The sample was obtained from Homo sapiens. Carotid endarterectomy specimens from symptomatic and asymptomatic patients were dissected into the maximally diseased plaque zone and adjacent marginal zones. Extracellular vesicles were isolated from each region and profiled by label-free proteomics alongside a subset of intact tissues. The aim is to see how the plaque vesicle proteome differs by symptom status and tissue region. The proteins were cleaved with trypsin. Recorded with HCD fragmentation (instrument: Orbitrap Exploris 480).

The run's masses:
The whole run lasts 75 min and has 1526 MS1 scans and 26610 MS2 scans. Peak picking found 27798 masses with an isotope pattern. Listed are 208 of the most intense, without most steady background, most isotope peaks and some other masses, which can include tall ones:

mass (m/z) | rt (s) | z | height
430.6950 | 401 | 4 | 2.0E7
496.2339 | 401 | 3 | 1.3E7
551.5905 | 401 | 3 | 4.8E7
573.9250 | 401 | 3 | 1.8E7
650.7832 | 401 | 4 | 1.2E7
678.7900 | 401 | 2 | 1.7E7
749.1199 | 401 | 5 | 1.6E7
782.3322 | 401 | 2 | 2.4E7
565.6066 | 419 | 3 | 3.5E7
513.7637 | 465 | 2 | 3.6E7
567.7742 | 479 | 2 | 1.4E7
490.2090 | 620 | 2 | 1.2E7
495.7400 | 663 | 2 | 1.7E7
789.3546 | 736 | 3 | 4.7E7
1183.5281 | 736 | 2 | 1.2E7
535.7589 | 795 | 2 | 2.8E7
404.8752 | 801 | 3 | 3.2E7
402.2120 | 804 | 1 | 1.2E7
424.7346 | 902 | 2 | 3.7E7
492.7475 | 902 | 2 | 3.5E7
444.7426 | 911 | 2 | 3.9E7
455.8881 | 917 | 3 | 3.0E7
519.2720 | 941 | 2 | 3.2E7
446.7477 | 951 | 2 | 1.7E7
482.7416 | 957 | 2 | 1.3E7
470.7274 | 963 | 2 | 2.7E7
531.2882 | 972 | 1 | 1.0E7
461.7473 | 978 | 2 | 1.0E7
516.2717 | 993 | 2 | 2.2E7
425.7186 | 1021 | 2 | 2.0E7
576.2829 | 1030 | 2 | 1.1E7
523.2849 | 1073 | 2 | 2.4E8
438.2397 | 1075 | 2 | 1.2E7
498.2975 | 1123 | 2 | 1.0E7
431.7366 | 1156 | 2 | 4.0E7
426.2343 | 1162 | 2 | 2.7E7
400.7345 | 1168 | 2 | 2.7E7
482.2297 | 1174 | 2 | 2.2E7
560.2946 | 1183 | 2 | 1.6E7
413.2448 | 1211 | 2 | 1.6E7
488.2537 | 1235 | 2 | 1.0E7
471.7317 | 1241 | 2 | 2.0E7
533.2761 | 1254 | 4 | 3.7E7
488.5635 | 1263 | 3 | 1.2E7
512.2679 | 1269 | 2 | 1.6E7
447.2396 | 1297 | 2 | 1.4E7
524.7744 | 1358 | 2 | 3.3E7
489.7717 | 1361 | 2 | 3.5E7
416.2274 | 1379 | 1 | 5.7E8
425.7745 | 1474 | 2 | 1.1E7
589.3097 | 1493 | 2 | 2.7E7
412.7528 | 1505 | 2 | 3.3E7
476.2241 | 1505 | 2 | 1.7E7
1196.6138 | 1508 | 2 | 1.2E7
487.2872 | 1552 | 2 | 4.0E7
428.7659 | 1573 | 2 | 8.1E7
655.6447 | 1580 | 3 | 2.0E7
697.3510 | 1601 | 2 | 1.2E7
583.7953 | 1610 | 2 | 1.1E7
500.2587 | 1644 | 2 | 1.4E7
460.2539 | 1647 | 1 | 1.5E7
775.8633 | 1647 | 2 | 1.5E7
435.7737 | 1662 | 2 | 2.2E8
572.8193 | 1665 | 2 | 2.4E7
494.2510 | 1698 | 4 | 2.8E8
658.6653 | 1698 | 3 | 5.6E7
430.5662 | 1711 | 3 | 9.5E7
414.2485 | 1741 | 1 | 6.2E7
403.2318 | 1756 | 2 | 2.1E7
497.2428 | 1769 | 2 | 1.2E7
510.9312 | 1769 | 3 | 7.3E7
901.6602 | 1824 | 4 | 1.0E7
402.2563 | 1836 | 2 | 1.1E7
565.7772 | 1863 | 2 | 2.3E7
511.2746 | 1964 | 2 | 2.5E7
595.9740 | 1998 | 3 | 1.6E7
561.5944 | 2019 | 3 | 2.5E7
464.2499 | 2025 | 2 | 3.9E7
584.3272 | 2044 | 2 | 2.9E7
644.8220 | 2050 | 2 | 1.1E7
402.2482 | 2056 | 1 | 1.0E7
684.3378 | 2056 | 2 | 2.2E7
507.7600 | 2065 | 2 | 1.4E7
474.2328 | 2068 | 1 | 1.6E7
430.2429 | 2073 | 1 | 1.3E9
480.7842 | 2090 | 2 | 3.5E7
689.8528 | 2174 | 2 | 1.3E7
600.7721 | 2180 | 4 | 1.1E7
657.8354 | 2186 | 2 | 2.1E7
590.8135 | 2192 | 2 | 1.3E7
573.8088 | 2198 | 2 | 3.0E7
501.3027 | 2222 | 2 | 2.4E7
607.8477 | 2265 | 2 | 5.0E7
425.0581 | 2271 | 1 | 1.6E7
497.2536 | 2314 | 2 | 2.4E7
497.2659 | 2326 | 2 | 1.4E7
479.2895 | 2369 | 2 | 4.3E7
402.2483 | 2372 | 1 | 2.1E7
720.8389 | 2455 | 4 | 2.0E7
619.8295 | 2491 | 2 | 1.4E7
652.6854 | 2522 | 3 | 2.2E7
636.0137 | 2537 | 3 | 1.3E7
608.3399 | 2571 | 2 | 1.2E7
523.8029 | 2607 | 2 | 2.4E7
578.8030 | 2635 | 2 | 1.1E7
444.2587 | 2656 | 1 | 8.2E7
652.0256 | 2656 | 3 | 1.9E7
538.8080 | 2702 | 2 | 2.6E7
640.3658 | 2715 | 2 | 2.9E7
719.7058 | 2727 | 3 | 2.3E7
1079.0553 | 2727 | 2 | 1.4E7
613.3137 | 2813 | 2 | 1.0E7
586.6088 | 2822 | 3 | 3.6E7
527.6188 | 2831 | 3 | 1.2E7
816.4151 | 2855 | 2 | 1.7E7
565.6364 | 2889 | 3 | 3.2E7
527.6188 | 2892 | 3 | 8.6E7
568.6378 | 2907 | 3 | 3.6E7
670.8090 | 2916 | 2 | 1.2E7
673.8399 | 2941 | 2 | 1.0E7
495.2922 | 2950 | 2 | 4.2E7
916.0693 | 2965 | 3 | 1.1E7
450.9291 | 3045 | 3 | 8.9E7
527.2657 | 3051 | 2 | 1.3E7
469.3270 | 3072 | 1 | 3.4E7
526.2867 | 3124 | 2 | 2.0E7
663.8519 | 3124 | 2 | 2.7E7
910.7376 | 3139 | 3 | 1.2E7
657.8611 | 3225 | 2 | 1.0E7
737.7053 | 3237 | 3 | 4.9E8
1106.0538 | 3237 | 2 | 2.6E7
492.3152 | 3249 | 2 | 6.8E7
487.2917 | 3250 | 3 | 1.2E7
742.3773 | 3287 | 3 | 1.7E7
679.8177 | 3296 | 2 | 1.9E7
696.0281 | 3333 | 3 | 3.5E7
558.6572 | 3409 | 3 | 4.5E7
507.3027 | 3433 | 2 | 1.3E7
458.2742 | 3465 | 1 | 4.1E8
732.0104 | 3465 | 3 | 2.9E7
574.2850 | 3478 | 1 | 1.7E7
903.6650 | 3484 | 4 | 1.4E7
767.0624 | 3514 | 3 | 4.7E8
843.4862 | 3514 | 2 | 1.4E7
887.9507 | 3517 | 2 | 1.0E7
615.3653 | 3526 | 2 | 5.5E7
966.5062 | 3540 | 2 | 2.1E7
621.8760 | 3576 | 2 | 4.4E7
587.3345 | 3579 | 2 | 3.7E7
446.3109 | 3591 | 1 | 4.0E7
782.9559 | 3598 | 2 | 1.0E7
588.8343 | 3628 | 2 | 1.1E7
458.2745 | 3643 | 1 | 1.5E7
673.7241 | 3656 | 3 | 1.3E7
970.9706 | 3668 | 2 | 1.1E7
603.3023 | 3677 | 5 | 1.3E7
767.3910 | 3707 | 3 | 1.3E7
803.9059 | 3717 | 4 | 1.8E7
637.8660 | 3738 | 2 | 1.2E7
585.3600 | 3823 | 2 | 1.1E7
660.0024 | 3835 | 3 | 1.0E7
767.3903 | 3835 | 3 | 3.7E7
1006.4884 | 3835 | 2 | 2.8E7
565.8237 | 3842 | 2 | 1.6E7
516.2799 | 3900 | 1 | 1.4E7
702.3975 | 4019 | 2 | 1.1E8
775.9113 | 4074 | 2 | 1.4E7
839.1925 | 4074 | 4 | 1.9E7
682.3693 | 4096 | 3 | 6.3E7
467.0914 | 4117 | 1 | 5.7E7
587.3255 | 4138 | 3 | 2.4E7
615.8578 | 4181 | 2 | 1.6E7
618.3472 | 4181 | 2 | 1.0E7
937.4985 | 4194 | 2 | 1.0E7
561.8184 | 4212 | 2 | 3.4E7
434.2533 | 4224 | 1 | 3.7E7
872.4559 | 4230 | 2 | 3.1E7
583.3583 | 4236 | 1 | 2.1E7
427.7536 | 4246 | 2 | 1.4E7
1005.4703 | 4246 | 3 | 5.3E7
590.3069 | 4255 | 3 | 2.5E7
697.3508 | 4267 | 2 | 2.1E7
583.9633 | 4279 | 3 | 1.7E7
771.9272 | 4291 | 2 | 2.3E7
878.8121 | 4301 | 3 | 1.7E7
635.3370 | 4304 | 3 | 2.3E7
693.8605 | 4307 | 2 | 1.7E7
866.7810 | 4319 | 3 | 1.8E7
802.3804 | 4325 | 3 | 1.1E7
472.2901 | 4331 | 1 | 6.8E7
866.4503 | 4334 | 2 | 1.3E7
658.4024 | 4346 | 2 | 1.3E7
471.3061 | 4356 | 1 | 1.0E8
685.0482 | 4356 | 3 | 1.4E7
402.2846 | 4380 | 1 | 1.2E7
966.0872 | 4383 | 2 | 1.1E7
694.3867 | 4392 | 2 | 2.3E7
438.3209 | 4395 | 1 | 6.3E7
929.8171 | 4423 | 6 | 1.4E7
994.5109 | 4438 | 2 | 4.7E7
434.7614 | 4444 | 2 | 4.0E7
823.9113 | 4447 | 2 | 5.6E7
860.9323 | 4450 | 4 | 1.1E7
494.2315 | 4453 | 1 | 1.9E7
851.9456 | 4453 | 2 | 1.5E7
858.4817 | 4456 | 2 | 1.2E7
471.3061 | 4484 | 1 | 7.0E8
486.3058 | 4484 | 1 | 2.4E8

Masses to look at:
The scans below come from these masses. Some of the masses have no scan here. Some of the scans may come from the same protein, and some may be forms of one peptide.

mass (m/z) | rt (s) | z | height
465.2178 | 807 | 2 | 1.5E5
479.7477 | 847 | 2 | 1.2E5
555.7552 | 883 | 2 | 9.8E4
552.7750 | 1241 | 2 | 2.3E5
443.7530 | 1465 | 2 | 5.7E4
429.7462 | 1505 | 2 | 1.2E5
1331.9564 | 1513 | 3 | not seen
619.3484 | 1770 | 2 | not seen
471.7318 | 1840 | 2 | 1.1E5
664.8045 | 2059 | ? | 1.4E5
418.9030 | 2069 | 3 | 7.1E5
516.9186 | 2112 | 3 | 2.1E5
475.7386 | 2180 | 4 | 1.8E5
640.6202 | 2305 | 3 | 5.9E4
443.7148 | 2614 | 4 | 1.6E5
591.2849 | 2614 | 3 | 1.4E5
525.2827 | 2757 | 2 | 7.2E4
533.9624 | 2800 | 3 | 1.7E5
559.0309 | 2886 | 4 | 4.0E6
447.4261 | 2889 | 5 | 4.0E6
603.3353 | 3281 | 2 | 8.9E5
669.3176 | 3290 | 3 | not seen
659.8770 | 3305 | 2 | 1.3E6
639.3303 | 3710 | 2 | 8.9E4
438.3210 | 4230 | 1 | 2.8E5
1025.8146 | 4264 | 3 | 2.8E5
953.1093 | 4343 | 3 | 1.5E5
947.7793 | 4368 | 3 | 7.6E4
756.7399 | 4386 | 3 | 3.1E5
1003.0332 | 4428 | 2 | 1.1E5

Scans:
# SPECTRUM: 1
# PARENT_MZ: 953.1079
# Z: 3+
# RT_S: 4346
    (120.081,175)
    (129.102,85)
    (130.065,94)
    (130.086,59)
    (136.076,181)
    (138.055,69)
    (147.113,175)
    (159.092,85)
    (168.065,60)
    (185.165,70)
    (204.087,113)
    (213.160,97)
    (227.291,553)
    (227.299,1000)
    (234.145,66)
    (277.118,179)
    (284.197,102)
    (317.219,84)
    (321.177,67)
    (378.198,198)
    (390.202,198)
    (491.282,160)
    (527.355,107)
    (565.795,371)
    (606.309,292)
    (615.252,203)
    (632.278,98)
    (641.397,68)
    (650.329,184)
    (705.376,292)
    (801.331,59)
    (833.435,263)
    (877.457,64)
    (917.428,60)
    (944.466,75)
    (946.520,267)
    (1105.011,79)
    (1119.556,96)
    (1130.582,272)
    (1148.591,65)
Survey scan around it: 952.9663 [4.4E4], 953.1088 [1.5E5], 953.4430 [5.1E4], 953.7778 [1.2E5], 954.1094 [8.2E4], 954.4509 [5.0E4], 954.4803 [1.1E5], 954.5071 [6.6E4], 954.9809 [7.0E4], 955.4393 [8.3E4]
Possible identities:
1. QGNFNAWVAGSYGNDQW[Oxidation]LQVDLGSSK, probability 40%
Peak labels: 120.081 = immonium F | 129.102 = y1-H2O | 130.086 = y1-NH3 | 136.076 = immonium Y | 147.113 = y1 | 159.092 = immonium W | 234.145 = y2 | 321.177 = y3 | 378.198 = y4 | 491.282 = y5 | 565.795 = y10-H2O(2+) | 606.309 = y6 | 615.252 = b6-NH3 | 632.278 = b6 | 705.376 = y7 | 801.331 = b7-NH3 | 833.435 = y8 | 917.428 = b8 | 946.520 = y9 | 1105.011 = y20-NH3(2+) | 1130.582 = y10-H2O | 1148.591 = y10

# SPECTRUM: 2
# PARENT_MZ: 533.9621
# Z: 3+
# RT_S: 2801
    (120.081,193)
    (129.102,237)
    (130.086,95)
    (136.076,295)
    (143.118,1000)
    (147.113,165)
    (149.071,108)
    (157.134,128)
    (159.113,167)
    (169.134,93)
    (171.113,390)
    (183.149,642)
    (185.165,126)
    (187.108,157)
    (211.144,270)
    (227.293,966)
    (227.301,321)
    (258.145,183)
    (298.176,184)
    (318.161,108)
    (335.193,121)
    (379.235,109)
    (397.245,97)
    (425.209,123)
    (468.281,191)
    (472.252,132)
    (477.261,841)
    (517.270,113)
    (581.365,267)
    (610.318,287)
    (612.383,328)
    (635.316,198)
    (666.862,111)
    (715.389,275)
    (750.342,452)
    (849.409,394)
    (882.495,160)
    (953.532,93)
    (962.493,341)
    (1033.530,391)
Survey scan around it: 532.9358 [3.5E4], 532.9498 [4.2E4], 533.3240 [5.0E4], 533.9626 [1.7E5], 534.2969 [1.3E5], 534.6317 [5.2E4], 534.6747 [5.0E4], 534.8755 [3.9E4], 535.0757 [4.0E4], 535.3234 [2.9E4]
Possible identities:
1. AVPLSVALVDYHSTK, probability 99%
Peak labels: 129.102 = y1-H2O | 130.086 = y1-NH3 | 136.076 = immonium Y | 143.118 = a2 | 147.113 = y1 | 159.113 = internal SV-CO | 171.113 = b2 | 183.149 = internal PL-CO | 187.108 = internal SV | 211.144 = internal PL | 258.145 = internal SVA | 298.176 = internal PLS | 318.161 = y5(2+) | 335.193 = y3 | 397.245 = internal VPLS | 425.209 = y7(2+) | 468.281 = b5 | 472.252 = y4 | 477.261 = y13(3+) | 517.270 = y9(2+) | 581.365 = internal PLSVAL | 610.318 = y11(2+) | 635.316 = y5 | 666.862 = y12(2+) | 715.389 = y13(2+) | 750.342 = y6 | 849.409 = y7 | 962.493 = y8 | 1033.530 = y9

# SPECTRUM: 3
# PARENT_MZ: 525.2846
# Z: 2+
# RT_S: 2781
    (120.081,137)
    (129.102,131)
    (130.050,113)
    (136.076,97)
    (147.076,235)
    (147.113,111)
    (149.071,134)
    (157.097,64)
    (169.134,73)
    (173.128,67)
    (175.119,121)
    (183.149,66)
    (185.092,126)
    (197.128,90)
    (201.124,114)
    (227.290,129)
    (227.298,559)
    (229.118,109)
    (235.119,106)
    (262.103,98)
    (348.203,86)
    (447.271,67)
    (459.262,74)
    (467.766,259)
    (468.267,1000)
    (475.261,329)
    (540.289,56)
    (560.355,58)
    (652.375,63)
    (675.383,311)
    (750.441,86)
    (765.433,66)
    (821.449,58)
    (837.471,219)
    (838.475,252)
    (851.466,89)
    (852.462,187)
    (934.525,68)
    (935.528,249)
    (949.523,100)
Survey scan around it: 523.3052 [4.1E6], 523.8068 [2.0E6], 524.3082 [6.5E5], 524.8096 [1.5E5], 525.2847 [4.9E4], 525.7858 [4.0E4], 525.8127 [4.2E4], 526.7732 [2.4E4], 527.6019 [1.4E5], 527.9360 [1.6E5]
Possible identities:
1. LDPHLVLDQ, probability 98%
Peak labels: 130.050 = y1-NH3 | 147.076 = y1 | 201.124 = a2 | 229.118 = b2 | 262.103 = y2 | 675.383 = b6 | 821.449 = y7

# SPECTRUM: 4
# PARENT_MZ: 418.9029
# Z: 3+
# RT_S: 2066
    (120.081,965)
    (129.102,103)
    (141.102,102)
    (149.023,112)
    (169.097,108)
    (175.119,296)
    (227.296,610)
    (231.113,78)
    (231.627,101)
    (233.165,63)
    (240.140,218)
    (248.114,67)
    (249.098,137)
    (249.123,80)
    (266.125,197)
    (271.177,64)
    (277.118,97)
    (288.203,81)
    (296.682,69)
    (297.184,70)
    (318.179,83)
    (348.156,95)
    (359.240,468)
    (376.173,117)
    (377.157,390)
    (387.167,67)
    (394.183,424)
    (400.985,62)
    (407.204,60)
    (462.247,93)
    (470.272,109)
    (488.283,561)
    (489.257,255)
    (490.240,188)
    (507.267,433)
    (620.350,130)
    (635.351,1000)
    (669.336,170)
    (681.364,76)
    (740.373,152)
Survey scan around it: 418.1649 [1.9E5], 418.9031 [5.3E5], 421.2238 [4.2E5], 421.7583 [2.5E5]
Possible identities:
1. QHQIIFEAIR, probability 99%
Peak labels: 120.081 = immonium F | 175.119 = y1 | 248.114 = b2-H2O | 249.098 = b2-NH3 | 249.123 = internal FE-CO | 266.125 = b2 | 271.177 = y2-NH3 | 277.118 = internal FE | 288.203 = y2 | 318.179 = y5(2+) | 348.156 = internal FEA | 359.240 = y3 | 376.173 = b3-H2O | 377.157 = b3-NH3 | 394.183 = b3 | 470.272 = y4-H2O | 488.283 = y4 | 489.257 = b4-H2O | 490.240 = b4-NH3 | 507.267 = b4 | 620.350 = b5 | 635.351 = y5

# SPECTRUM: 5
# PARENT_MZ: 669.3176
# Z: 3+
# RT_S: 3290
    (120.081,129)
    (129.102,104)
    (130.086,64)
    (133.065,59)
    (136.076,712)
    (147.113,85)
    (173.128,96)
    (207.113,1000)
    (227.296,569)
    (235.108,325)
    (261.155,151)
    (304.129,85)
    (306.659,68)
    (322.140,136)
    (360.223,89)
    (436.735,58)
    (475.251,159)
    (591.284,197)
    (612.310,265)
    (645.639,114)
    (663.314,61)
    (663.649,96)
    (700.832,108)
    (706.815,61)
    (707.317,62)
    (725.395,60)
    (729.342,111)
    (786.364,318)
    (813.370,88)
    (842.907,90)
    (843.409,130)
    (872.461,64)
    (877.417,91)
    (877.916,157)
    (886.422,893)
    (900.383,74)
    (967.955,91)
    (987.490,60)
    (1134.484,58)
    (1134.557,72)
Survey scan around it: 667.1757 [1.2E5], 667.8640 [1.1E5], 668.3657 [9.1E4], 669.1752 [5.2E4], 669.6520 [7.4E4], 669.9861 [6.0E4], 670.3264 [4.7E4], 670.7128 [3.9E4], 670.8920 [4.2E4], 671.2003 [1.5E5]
Possible identities:
1. AYSLNGHEFDFIHDVNK, probability 99%
Peak labels: 120.081 = immonium F | 129.102 = y1-H2O | 130.086 = y1-NH3 | 136.076 = immonium Y | 147.113 = y1 | 207.113 = a2 | 235.108 = b2 | 261.155 = y2 | 304.129 = b3-H2O | 306.659 = y5(2+) | 322.140 = b3 | 360.223 = y3 | 436.735 = y7(2+) | 475.251 = y4 | 591.284 = y15(3+) | 612.310 = y5 | 645.639 = y16(3+) | 663.314 = precursor-H2O(3+) | 663.649 = precursor-NH3(3+) | 700.832 = y11(2+) | 725.395 = y6 | 729.342 = y12(2+) | 786.364 = y13(2+) | 842.907 = y14(2+) | 843.409 = y14(2+)+i | 872.461 = y7 | 877.417 = y15-H2O(2+) | 877.916 = y15-NH3(2+) | 886.422 = y15(2+) | 967.955 = y16(2+) | 987.490 = y8 | 1134.484 = b10 | 1134.557 = y9

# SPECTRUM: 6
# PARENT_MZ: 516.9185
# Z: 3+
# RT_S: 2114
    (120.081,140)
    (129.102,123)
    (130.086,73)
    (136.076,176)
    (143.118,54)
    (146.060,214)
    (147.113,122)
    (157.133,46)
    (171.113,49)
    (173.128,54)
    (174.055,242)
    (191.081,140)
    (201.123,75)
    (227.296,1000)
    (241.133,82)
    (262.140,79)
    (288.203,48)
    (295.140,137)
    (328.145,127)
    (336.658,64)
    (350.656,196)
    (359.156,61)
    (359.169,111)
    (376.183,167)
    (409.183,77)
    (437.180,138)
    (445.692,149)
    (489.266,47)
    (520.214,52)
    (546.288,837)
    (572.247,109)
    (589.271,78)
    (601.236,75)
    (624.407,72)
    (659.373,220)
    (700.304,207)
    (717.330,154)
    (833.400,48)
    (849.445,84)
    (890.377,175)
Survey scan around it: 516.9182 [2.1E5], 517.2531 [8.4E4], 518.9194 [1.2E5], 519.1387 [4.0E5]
Possible identities:
1. VGHDYQW[Trp->Kynurenin]IGLNDK, probability 90%
Peak labels: 129.102 = a2 | 130.086 = y1-NH3 | 136.076 = immonium Y | 143.118 = internal IG-CO | 147.113 = y1 | 171.113 = internal IG | 262.140 = y2 | 350.656 = b6(2+) | 359.156 = y3-NH3 | 376.183 = y3 | 409.183 = b4 | 437.180 = b7-NH3(2+) | 445.692 = b7(2+) | 489.266 = y4 | 546.288 = y5 | 572.247 = b5 | 659.373 = y6 | 700.304 = b6 | 849.445 = y7 | 890.377 = b7

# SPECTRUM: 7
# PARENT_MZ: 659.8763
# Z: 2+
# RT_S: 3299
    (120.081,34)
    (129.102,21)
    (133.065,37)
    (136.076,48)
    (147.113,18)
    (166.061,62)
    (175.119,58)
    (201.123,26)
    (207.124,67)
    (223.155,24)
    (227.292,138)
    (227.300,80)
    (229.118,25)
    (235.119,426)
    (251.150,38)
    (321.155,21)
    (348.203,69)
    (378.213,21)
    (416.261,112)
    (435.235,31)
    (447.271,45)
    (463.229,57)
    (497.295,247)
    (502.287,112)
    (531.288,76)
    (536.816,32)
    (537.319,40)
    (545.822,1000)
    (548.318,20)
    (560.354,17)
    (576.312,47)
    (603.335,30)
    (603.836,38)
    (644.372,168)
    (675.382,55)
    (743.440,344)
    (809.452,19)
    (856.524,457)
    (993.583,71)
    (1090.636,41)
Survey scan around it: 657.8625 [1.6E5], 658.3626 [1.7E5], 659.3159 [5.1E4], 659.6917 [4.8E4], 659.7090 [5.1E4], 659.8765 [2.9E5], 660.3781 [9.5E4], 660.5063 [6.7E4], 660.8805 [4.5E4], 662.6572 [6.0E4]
Relative to scan 3, this peptide measures about 269.18 Da heavier. Recurring here: scan 3's b2 and b6. Moved by the same mass: scan 3's y1 to 416.261 (y3 here), y2 to 531.288 (y4 here), y7 to 1090.636 (y9 here).
Possible identities:
1. LDPHLVLDQLR, probability 99%
Peak labels: 175.119 = y1 | 201.123 = a2 | 207.124 = internal PH-CO | 223.155 = internal HL-CO | 229.118 = b2 | 235.119 = internal PH | 251.150 = internal HL | 348.203 = internal PHL | 416.261 = y3 | 435.235 = a4 | 447.271 = internal PHLV | 463.229 = b4 | 497.295 = y8(2+) | 531.288 = y4 | 536.816 = y9-H2O(2+) | 537.319 = y9-H2O(2+)+i | 545.822 = y9(2+) | 548.318 = a5 | 560.354 = internal PHLVL | 576.312 = b5 | 603.335 = y10(2+) | 603.836 = y10(2+)+i | 644.372 = y5 | 675.382 = b6 | 743.440 = y6 | 856.524 = y7 | 993.583 = y8 | 1090.636 = y9

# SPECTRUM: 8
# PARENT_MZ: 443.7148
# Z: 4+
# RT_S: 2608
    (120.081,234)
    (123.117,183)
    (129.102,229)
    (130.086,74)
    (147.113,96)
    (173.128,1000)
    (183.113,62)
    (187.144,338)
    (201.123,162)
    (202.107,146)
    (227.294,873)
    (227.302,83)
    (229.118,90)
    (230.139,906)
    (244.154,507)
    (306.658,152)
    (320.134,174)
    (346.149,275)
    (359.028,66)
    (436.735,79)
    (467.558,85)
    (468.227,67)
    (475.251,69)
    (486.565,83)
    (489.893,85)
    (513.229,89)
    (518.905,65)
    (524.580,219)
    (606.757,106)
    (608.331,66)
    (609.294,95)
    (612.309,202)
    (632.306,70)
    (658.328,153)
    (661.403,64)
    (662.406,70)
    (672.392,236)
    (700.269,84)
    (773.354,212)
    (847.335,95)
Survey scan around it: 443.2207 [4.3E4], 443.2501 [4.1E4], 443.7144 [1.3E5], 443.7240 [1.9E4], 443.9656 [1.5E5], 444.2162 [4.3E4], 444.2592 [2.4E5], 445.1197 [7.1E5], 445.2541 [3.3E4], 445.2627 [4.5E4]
Relative to scan 5, this peptide measures about 234.10 Da lighter. Recurring here: scan 5's y1, y4, y5, y5(2+) and y7(2+).
Possible identities:
1. SLNGHEFDFIHDVNK, probability 99%
Peak labels: 120.081 = immonium F | 129.102 = y1-H2O | 130.086 = y1-NH3 | 147.113 = y1 | 173.128 = a2 | 183.113 = b2-H2O | 201.123 = b2 | 306.658 = y5(2+) | 436.735 = y7(2+) | 467.558 = y11(3+) | 475.251 = y4 | 486.565 = y12(3+) | 524.580 = y13(3+) | 612.309 = y5 | 632.306 = y10(2+)

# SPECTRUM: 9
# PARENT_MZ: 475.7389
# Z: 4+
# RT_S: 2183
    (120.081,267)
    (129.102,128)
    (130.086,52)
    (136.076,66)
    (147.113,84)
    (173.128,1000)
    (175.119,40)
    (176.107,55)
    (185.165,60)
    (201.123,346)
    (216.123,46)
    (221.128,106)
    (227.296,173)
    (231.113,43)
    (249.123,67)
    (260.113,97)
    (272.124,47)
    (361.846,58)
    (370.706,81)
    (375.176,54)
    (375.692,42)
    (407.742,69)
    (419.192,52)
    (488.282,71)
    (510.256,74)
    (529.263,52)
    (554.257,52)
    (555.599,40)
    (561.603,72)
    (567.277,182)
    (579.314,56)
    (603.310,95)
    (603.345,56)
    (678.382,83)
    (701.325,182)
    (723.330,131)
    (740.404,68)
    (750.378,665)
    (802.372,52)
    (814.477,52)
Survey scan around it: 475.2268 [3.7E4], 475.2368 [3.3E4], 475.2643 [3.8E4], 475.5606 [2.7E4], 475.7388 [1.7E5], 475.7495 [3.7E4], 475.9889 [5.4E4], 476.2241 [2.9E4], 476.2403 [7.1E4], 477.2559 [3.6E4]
Compared with scan 8, the neutral mass is about 128.10 Da heavier. Shared peaks include that scan's b2 and y1. Shifted by that mass, divided by the ion's charge: scan 8's y4 to 603.345 (y5 here), y5 to 740.404 (y6 here), y5(2+) to 370.706 (y6(2+) here), y11(3+) to 510.256 (y12(3+) here), y12(3+) to 529.263 (y13(3+) here).
Possible identities:
1. SLNGHEFDFIHDVNKK, probability 90%
Peak labels: 120.081 = immonium F | 129.102 = y1-H2O | 130.086 = y1-NH3 | 147.113 = y1 | 173.128 = a2 | 201.123 = b2 | 370.706 = y6(2+) | 510.256 = y12(3+) | 529.263 = y13(3+) | 567.277 = y14(3+) | 603.345 = y5 | 740.404 = y6

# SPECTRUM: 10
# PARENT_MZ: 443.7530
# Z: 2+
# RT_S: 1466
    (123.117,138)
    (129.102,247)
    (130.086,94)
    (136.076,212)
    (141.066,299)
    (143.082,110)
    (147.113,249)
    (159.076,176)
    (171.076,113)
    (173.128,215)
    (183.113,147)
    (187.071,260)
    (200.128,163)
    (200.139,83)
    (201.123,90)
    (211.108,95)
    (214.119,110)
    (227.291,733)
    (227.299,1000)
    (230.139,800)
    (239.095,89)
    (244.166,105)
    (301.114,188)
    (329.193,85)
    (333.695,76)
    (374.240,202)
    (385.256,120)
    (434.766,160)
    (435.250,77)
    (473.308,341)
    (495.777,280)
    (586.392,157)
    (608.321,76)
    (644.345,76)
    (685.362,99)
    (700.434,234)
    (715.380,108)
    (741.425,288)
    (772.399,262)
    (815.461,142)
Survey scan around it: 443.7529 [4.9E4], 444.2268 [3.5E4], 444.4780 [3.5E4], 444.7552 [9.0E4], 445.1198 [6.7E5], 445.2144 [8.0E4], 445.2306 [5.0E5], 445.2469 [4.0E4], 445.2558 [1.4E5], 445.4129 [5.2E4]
Possible identities:
1. ADNLVNLK, probability 99%
Peak labels: 129.102 = y1-H2O | 130.086 = y1-NH3 | 147.113 = y1 | 159.076 = a2 | 187.071 = b2 | 301.114 = b3 | 374.240 = y3 | 473.308 = y4 | 586.392 = y5 | 700.434 = y6 | 815.461 = y7

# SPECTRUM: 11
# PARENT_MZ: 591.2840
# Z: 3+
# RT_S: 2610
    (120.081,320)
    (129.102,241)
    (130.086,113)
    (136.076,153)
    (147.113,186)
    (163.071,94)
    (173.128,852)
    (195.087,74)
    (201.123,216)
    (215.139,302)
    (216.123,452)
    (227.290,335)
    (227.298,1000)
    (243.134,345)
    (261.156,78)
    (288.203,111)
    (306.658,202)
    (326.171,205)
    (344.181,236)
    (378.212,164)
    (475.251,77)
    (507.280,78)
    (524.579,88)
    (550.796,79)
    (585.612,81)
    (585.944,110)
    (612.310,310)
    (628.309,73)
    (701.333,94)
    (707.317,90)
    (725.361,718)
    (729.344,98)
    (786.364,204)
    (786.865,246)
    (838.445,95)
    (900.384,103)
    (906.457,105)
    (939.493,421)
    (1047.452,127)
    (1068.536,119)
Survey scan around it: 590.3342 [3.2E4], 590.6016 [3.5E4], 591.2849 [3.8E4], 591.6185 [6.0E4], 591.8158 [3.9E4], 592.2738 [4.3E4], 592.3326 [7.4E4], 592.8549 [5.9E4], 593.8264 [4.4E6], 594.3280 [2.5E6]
The same neutral mass as scan 8, in a different charge state and at about the same time. The peaks in common include that scan's b2, y1, y4, y5, y5(2+) and y13(3+).
Possible identities:
1. SLNGHEFDFIHDVNK, probability 99%
Peak labels: 120.081 = immonium F | 129.102 = y1-H2O | 130.086 = y1-NH3 | 147.113 = y1 | 173.128 = a2 | 201.123 = b2 | 261.156 = y2 | 306.658 = y5(2+) | 475.251 = y4 | 524.579 = y13(3+) | 585.612 = precursor-NH3(3+) | 585.944 = precursor-NH3(3+)+i | 612.310 = y5 | 729.344 = y12(2+) | 786.364 = y13(2+) | 786.865 = y13(2+)+i | 900.384 = b8 | 1047.452 = b9

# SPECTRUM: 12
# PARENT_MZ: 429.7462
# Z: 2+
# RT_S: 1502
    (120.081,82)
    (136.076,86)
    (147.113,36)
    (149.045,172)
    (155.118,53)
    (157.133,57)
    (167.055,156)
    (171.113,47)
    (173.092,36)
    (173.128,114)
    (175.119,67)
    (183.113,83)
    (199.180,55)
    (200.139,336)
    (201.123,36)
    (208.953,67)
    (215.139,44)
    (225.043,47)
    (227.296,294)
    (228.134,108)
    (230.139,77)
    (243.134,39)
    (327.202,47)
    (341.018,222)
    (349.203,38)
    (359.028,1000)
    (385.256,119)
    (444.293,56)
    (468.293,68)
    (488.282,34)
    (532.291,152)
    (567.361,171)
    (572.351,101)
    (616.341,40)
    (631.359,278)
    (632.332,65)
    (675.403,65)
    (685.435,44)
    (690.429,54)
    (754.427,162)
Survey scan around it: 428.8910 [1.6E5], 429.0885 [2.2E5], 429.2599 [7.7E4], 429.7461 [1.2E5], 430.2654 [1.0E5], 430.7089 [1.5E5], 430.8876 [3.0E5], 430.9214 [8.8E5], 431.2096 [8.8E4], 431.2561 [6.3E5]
Possible identities:
1. NLVM[Oxidation]PLR, probability 99%
Peak labels: 175.119 = y1 | 200.139 = a2 | 228.134 = b2 | 327.202 = b3 | 385.256 = y3 | 468.293 = y4-CH4SO | 532.291 = y4 | 567.361 = y5-CH4SO | 631.359 = y5

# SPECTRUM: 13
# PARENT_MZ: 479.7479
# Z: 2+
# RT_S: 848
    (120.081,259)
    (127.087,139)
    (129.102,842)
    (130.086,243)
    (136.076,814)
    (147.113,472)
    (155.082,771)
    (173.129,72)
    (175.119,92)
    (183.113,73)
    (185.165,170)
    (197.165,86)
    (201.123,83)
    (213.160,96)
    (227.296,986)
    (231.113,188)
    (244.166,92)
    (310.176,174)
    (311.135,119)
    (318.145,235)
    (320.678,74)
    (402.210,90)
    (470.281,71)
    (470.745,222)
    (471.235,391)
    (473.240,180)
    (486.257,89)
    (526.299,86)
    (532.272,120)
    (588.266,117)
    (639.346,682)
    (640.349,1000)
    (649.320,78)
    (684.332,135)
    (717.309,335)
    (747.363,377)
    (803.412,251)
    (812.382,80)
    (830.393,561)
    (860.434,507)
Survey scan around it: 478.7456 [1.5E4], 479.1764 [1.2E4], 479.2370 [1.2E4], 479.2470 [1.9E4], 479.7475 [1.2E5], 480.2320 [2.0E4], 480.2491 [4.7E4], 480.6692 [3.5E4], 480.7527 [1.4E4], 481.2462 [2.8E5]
Possible identities:
1. KLEDYYK, probability 99%
Peak labels: 129.102 = y1-H2O | 130.086 = y1-NH3 | 136.076 = immonium Y | 147.113 = y1 | 310.176 = y2 | 470.745 = precursor-H2O(2+) | 471.235 = precursor-NH3(2+) | 473.240 = y3 | 486.257 = b4 | 588.266 = y4 | 649.320 = b5 | 717.309 = y5 | 812.382 = b6 | 830.393 = y6

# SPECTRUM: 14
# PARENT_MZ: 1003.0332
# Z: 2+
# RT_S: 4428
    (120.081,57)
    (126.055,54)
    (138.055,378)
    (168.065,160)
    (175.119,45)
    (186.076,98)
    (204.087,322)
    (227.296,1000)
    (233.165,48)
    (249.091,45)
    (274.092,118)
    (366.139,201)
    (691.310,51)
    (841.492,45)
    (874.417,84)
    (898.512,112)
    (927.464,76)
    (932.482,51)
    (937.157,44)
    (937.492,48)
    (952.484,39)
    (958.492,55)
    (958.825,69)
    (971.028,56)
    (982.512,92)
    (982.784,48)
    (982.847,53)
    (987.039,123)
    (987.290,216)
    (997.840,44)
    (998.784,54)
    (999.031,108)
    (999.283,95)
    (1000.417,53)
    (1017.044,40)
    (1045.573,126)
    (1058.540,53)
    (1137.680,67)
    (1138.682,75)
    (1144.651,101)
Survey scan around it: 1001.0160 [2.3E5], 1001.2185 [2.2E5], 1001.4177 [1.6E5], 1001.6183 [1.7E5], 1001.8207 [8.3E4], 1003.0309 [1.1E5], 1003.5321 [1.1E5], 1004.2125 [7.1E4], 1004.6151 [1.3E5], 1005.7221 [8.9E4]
Possible identities:
1. M[Oxidation]TNTNLAVVFGPNLLWAK, probability 90%
Peak labels: 120.081 = immonium F | 249.091 = b2 | 691.310 = b6 | 841.492 = y7 | 898.512 = y8 | 971.028 = precursor-CH4SO(2+) | 1045.573 = y9 | 1144.651 = y10

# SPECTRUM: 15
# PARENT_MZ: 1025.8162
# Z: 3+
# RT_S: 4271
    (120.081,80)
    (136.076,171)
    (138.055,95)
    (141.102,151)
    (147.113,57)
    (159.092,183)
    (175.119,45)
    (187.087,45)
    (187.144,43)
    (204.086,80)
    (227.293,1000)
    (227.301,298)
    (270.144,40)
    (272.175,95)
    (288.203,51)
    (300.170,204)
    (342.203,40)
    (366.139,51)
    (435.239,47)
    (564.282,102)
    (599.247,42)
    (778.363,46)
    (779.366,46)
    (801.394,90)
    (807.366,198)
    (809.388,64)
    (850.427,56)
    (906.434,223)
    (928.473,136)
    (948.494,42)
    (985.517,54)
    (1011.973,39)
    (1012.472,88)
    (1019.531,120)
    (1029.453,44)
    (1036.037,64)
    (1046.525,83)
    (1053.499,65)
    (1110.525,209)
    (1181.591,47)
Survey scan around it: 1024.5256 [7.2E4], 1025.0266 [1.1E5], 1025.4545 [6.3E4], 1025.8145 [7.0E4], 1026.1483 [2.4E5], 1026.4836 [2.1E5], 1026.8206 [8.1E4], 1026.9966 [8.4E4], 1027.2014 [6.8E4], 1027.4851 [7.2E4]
Possible identities:
1. LWYTLDRAPEAWDYGQGFVNEEM[Oxidation]IR, probability 99%
Peak labels: 120.081 = immonium F | 136.076 = immonium Y | 159.092 = immonium W | 175.119 = y1 | 272.175 = a2 | 288.203 = y2 | 300.170 = b2 | 435.239 = y3 | 564.282 = b4 | 599.247 = internal PEAWD | 807.366 = y6 | 809.388 = b13(2+) | 906.434 = y7 | 948.494 = b7 | 1011.973 = b17(2+) | 1012.472 = b17(2+)+i | 1019.531 = b8 | 1046.525 = y9-CH4SO | 1053.499 = y8 | 1110.525 = y9

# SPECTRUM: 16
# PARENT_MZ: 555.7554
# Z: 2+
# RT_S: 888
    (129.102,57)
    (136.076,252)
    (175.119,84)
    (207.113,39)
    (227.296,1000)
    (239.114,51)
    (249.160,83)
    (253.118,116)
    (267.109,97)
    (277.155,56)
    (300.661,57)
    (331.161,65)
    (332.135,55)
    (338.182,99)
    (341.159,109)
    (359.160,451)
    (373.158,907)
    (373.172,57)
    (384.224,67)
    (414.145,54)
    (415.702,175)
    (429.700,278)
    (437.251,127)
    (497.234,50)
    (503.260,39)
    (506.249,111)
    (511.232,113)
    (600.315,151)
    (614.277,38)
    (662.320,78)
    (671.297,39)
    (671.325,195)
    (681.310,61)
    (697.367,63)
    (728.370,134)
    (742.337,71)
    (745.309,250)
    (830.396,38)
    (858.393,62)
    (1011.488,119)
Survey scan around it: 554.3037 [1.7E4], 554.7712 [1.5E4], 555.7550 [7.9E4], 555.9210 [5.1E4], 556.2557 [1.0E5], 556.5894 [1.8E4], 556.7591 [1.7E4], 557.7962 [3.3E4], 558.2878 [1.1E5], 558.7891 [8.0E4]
Possible identities:
1. HEM[Oxidation]PPHIYA, probability 99%
Peak labels: 136.076 = immonium Y | 239.114 = a2 | 249.160 = internal IY-CO | 253.118 = y2 | 267.109 = b2 | 277.155 = internal IY | 300.661 = y5(2+) | 373.158 = b6(2+) | 414.145 = b3 | 429.700 = b7(2+) | 503.260 = y4 | 511.232 = b8(2+) | 600.315 = y5 | 681.310 = b6-CH4SO | 697.367 = y6 | 745.309 = b6 | 830.396 = a7 | 858.393 = b7

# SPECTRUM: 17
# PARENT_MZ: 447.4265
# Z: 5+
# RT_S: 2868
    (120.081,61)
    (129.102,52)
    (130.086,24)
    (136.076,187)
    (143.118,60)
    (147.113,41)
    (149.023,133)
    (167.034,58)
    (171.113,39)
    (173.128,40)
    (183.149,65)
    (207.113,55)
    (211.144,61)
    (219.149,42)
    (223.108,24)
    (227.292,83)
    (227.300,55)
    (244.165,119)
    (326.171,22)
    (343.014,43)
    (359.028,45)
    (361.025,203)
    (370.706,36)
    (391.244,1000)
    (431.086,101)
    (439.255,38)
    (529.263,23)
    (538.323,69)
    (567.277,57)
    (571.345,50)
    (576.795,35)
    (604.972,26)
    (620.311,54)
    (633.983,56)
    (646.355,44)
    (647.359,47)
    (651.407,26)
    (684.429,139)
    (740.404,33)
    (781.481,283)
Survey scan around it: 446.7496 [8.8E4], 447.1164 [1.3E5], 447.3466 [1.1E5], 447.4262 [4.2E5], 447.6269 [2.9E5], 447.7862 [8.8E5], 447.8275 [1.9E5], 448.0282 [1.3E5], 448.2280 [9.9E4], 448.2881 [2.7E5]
Against scan 9, this peptide measures about 333.17 Da heavier. The peaks in common include scan 9's y1, y6, y6(2+), y13(3+) and y14(3+).
Possible identities:
1. VAYSLNGHEFDFIHDVNKK, probability 90%
Peak labels: 120.081 = immonium F | 129.102 = y1-H2O | 130.086 = y1-NH3 | 136.076 = immonium Y | 143.118 = a2 | 147.113 = y1 | 171.113 = b2 | 370.706 = y6(2+) | 529.263 = y13(3+) | 567.277 = y14(3+) | 604.972 = y15(3+) | 633.983 = y16(3+) | 740.404 = y6
Further peaks fit a co-eluting peptide: IPLDLVPK, 2+, precursor 447.79. Ions: 211.144 = b2 | 244.165 = y2 | 439.255 = b4 | 571.345 = y5 | 651.407 = b6 | 684.429 = y6 | 781.481 = y7

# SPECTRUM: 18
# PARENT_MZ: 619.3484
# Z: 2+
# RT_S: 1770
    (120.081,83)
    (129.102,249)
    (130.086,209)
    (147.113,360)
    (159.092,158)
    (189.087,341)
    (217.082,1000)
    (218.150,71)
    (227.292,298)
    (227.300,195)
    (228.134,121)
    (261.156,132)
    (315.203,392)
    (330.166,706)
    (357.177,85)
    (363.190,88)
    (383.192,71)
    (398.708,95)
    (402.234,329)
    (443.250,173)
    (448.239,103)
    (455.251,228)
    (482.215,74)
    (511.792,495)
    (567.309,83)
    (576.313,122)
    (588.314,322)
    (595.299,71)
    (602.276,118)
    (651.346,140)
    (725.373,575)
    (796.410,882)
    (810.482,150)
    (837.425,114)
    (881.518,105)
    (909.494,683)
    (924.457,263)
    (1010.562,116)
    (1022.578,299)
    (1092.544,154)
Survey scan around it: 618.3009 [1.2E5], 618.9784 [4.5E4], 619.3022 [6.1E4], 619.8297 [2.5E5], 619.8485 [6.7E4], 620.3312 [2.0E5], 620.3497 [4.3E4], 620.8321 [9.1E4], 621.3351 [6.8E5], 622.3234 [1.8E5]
Possible identities:
1. LNEASVLHNLK, probability 80%
Peak labels: 129.102 = y1-H2O | 130.086 = y1-NH3 | 147.113 = y1 | 228.134 = b2 | 357.177 = b3 | 810.482 = y7 | 881.518 = y8 | 1010.562 = y9

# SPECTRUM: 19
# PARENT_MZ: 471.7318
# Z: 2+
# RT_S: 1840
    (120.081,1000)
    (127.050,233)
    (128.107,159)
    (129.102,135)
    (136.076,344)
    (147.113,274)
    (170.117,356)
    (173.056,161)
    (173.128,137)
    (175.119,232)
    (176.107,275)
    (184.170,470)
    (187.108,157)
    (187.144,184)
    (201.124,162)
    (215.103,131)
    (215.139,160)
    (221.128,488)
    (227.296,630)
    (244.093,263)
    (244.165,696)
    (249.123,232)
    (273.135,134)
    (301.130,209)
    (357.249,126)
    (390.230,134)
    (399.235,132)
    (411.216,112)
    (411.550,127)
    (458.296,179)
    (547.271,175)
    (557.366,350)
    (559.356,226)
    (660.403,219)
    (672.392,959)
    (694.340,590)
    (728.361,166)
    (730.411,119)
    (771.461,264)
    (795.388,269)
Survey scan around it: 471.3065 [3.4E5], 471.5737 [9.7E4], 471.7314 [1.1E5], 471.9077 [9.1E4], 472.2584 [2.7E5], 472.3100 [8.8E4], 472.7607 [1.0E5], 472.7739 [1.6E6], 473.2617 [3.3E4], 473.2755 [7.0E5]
Possible identities:
1. FTFEEAAK, probability 99%
Peak labels: 120.081 = immonium F | 129.102 = y1-H2O | 147.113 = y1 | 201.124 = y2-NH3 | 221.128 = a2 | 249.123 = b2 | 547.271 = y5 | 694.340 = y6 | 795.388 = y7

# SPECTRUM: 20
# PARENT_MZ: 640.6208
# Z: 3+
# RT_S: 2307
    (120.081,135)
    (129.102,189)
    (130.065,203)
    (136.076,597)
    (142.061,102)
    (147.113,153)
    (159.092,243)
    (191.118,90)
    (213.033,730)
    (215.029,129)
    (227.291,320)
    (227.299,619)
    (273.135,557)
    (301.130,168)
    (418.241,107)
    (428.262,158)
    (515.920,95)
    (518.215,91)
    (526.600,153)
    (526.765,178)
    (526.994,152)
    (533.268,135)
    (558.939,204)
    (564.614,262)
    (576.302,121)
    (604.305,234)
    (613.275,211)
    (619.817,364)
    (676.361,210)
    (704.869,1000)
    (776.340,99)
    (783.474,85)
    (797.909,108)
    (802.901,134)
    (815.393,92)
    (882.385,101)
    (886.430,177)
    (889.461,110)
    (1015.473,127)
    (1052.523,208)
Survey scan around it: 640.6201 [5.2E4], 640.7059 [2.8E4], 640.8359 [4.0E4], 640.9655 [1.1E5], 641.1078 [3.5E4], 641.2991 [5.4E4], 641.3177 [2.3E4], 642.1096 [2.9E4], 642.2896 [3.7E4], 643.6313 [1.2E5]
Possible identities:
1. HVQTM[Oxidation]YEEAYNDYLK, probability 90%
Peak labels: 129.102 = y1-H2O | 136.076 = immonium Y | 147.113 = y1 | 613.275 = b5 | 776.340 = b6 | 815.393 = y6 | 886.430 = y7 | 1015.473 = y8

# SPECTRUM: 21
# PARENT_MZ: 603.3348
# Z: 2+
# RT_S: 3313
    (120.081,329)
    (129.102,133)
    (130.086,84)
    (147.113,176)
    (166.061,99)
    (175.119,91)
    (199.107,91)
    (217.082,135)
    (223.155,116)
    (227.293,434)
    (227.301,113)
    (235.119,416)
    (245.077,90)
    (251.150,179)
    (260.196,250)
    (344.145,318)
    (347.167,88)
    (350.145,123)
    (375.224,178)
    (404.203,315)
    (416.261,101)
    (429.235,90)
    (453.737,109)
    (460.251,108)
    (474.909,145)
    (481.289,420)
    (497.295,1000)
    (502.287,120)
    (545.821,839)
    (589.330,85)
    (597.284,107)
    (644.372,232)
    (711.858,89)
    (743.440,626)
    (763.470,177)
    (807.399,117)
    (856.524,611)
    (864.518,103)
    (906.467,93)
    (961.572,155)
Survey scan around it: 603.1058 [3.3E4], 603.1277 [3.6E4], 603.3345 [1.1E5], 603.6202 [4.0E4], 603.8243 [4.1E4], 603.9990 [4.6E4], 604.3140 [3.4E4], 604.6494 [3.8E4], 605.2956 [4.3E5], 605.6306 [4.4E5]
Compared with scan 7, the neutral mass is about 113.08 Da lighter. The peaks in common include that scan's y1, y3, y5, y6, y7, y8(2+) and y9(2+). Shifted by that mass: scan 7's b4 to 350.145 (b3 here).
Possible identities:
1. DPHLVLDQLR, probability 99%
Peak labels: 175.119 = y1 | 350.145 = b3 | 416.261 = y3 | 497.295 = y8(2+) | 545.821 = y9(2+) | 644.372 = y5 | 743.440 = y6 | 856.524 = y7

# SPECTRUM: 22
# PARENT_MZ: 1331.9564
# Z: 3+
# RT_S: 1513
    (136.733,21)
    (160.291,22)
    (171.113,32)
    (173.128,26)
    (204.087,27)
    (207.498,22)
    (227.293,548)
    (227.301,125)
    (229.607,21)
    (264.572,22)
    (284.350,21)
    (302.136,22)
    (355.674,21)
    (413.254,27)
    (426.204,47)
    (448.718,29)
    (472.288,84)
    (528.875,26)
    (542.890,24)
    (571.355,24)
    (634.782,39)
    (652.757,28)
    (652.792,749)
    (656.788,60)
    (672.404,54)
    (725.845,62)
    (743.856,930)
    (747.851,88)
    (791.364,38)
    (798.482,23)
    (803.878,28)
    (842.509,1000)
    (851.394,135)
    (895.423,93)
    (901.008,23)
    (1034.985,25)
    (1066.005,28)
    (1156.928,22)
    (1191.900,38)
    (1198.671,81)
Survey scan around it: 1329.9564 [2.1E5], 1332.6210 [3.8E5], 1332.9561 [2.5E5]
Possible identities: none found

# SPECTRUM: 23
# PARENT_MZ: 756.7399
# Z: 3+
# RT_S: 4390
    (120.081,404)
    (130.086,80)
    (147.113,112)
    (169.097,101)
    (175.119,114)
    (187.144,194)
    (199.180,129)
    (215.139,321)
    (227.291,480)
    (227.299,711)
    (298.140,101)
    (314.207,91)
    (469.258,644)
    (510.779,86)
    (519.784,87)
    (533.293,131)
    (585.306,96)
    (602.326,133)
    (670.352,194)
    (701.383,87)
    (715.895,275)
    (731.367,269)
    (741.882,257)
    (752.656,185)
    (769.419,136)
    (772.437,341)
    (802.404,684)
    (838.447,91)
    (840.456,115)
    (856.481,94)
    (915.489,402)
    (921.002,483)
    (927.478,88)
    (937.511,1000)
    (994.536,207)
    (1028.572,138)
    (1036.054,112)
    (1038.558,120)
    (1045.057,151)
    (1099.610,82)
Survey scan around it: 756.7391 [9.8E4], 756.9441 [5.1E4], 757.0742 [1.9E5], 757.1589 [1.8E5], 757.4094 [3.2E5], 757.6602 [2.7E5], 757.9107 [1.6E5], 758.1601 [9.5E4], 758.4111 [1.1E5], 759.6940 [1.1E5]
Possible identities:
1. TLVTGGATPELEALIAEENALR, probability 99%
Peak labels: 175.119 = y1 | 187.144 = a2 | 215.139 = b2 | 314.207 = b3 | 602.326 = y5 | 701.383 = b8 | 731.367 = y6 | 802.404 = y7 | 915.489 = y8 | 927.478 = b10 | 1028.572 = y9 | 1099.610 = y10

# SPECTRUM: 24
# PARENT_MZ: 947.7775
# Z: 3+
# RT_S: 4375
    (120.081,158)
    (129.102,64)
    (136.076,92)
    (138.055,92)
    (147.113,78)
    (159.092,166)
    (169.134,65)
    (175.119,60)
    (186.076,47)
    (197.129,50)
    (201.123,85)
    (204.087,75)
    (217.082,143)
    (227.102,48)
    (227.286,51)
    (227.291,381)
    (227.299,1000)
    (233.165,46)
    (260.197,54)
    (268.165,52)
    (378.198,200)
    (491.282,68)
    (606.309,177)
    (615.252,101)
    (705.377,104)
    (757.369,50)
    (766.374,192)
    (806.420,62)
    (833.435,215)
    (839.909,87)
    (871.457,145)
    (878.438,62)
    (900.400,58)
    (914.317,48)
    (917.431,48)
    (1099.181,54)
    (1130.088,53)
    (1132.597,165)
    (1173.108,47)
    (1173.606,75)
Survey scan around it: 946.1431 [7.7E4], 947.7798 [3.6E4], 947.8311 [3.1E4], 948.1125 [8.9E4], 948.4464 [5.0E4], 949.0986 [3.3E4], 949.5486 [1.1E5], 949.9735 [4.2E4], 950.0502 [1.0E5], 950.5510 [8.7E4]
Possible identities:
1. QGNFNAWVAGSYGNDQWLQVDLGSSK, probability 90%
Peak labels: 120.081 = immonium F | 129.102 = y1-H2O | 136.076 = immonium Y | 147.113 = y1 | 159.092 = immonium W | 378.198 = y4 | 491.282 = y5 | 606.309 = y6 | 615.252 = b6-NH3 | 705.377 = y7 | 833.435 = y8 | 900.400 = b8-NH3 | 917.431 = b8 | 1132.597 = y10

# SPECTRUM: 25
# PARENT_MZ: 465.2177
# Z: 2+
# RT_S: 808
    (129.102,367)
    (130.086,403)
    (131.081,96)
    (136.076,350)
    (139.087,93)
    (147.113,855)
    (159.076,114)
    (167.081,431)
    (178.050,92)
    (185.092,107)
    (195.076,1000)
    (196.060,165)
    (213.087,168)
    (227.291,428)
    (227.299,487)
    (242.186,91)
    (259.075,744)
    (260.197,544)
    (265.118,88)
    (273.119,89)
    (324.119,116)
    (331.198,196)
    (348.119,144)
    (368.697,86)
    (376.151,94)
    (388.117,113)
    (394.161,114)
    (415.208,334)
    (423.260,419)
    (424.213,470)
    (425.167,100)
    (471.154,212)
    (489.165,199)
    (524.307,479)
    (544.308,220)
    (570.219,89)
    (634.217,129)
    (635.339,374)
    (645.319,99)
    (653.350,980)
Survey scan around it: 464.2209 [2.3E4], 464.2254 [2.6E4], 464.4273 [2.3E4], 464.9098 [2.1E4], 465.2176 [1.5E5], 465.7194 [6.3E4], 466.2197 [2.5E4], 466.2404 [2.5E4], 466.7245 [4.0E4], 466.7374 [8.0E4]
Possible identities:
1. EM[Oxidation]ETYLK, probability 99%
Peak labels: 129.102 = y1-H2O | 130.086 = y1-NH3 | 136.076 = immonium Y | 147.113 = y1 | 213.087 = b2-CH4SO | 242.186 = y2-H2O | 259.075 = b2-H2O | 260.197 = y2 | 265.118 = internal TY | 376.151 = internal ETY-H2O | 388.117 = b3-H2O | 394.161 = internal ETY | 423.260 = y3 | 489.165 = b4-H2O | 524.307 = y4 | 635.339 = y5-H2O | 653.350 = y5

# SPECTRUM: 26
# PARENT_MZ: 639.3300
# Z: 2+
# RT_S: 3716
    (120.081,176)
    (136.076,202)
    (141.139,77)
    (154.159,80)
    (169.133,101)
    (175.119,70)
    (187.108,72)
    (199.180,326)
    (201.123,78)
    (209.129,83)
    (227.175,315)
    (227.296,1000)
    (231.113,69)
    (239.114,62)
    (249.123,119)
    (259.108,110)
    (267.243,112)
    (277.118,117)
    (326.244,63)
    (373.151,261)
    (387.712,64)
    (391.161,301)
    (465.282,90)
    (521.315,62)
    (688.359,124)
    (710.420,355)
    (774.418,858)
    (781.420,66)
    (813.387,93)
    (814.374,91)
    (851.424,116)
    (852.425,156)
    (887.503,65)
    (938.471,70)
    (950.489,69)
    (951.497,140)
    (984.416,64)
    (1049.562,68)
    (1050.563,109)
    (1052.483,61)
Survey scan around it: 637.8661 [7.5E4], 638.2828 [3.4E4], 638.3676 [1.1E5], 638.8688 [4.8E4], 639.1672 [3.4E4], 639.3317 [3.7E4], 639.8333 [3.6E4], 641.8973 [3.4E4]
Possible identities:
1. EFNIPLEM[Oxidation]LR, probability 90%
Peak labels: 120.081 = immonium F | 175.119 = y1 | 249.123 = a2 | 259.108 = b2-H2O | 277.118 = b2 | 373.151 = b3-H2O | 387.712 = y6(2+) | 391.161 = b3 | 710.420 = y6-CH4SO | 774.418 = y6 | 887.503 = y7

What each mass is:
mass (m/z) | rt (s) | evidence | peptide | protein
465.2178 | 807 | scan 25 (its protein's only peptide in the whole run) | EM[Oxidation]ETYLK | SERINC3 (rests on one peptide)
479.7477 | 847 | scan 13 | KLEDYYK | STXBP3
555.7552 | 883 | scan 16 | HEM[Oxidation]PPHIYA | MYH10 (or a close relative)
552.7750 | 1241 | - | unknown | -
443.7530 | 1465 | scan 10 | ADNLVNLK | ITGA2
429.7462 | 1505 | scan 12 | NLVM[Oxidation]PLR | KCNMA1
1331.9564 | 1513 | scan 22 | unknown | -
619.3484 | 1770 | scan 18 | LNEASVLHNLK (uncertain) | MYH10 (or a close relative), if the peptide is right
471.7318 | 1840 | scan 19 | FTFEEAAK | VCAN
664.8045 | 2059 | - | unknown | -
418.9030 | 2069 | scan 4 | QHQIIFEAIR | MAMDC2
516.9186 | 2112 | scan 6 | VGHDYQW[Trp->Kynurenin]IGLNDK | VCAN
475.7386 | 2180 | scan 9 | SLNGHEFDFIHDVNKK | MFGE8
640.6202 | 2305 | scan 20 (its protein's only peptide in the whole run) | HVQTM[Oxidation]YEEAYNDYLK | TSPAN2 (rests on one peptide)
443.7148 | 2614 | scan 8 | SLNGHEFDFIHDVNK | MFGE8
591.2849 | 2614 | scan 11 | SLNGHEFDFIHDVNK | MFGE8
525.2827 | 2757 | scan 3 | LDPHLVLDQ | MYH10 (or a close relative)
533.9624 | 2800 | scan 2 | AVPLSVALVDYHSTK | GAS6
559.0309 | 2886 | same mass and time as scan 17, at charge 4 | VAYSLNGHEFDFIHDVNKK | MFGE8
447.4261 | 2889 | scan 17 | VAYSLNGHEFDFIHDVNKK | MFGE8
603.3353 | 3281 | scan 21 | DPHLVLDQLR | MYH10 (or a close relative)
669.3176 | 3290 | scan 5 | AYSLNGHEFDFIHDVNK | MFGE8
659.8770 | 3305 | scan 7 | LDPHLVLDQLR | MYH10 (or a close relative)
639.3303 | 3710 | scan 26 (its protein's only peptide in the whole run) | EFNIPLEM[Oxidation]LR | PI4KA (rests on one peptide)
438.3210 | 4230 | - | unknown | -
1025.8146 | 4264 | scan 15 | LWYTLDRAPEAWDYGQGFVNEEM[Oxidation]IR | CYB5R3
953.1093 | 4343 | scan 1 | QGNFNAWVAGSYGNDQW[Oxidation]LQVDLGSSK (only a guess) | MFGE8, if the peptide is right
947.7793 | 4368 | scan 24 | QGNFNAWVAGSYGNDQWLQVDLGSSK | MFGE8
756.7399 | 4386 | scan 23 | TLVTGGATPELEALIAEENALR | KCNMA1
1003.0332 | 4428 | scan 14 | M[Oxidation]TNTNLAVVFGPNLLWAK | ARHGAP1

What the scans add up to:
- Scans 3, 7, 16 and 21: 4 peptides of Myosin-10 (MYH10, P35580). These scans cover residues 148-156 and 690-700 of its 1976 residues. Each could also come from a close relative. Scan 18 may belong here too.
- Scans 5, 8, 9, 11, 17 and 24: 5 peptides of Lactadherin (MFGE8, Q08431). These scans cover residues 160-178 and 272-297 of its 387 residues. Scan 1 may belong here too.
- Scans 6 and 19: 2 peptides of Versican core protein (VCAN, P13611). These scans cover residues 261-268 and 3219-3231 of its 3396 residues.
- Scans 12 and 23: 2 peptides of Calcium-activated potassium channel subunit alpha-1 (KCNMA1, Q12791). These scans cover residues 859-865 and 1062-1083 of its 1236 residues.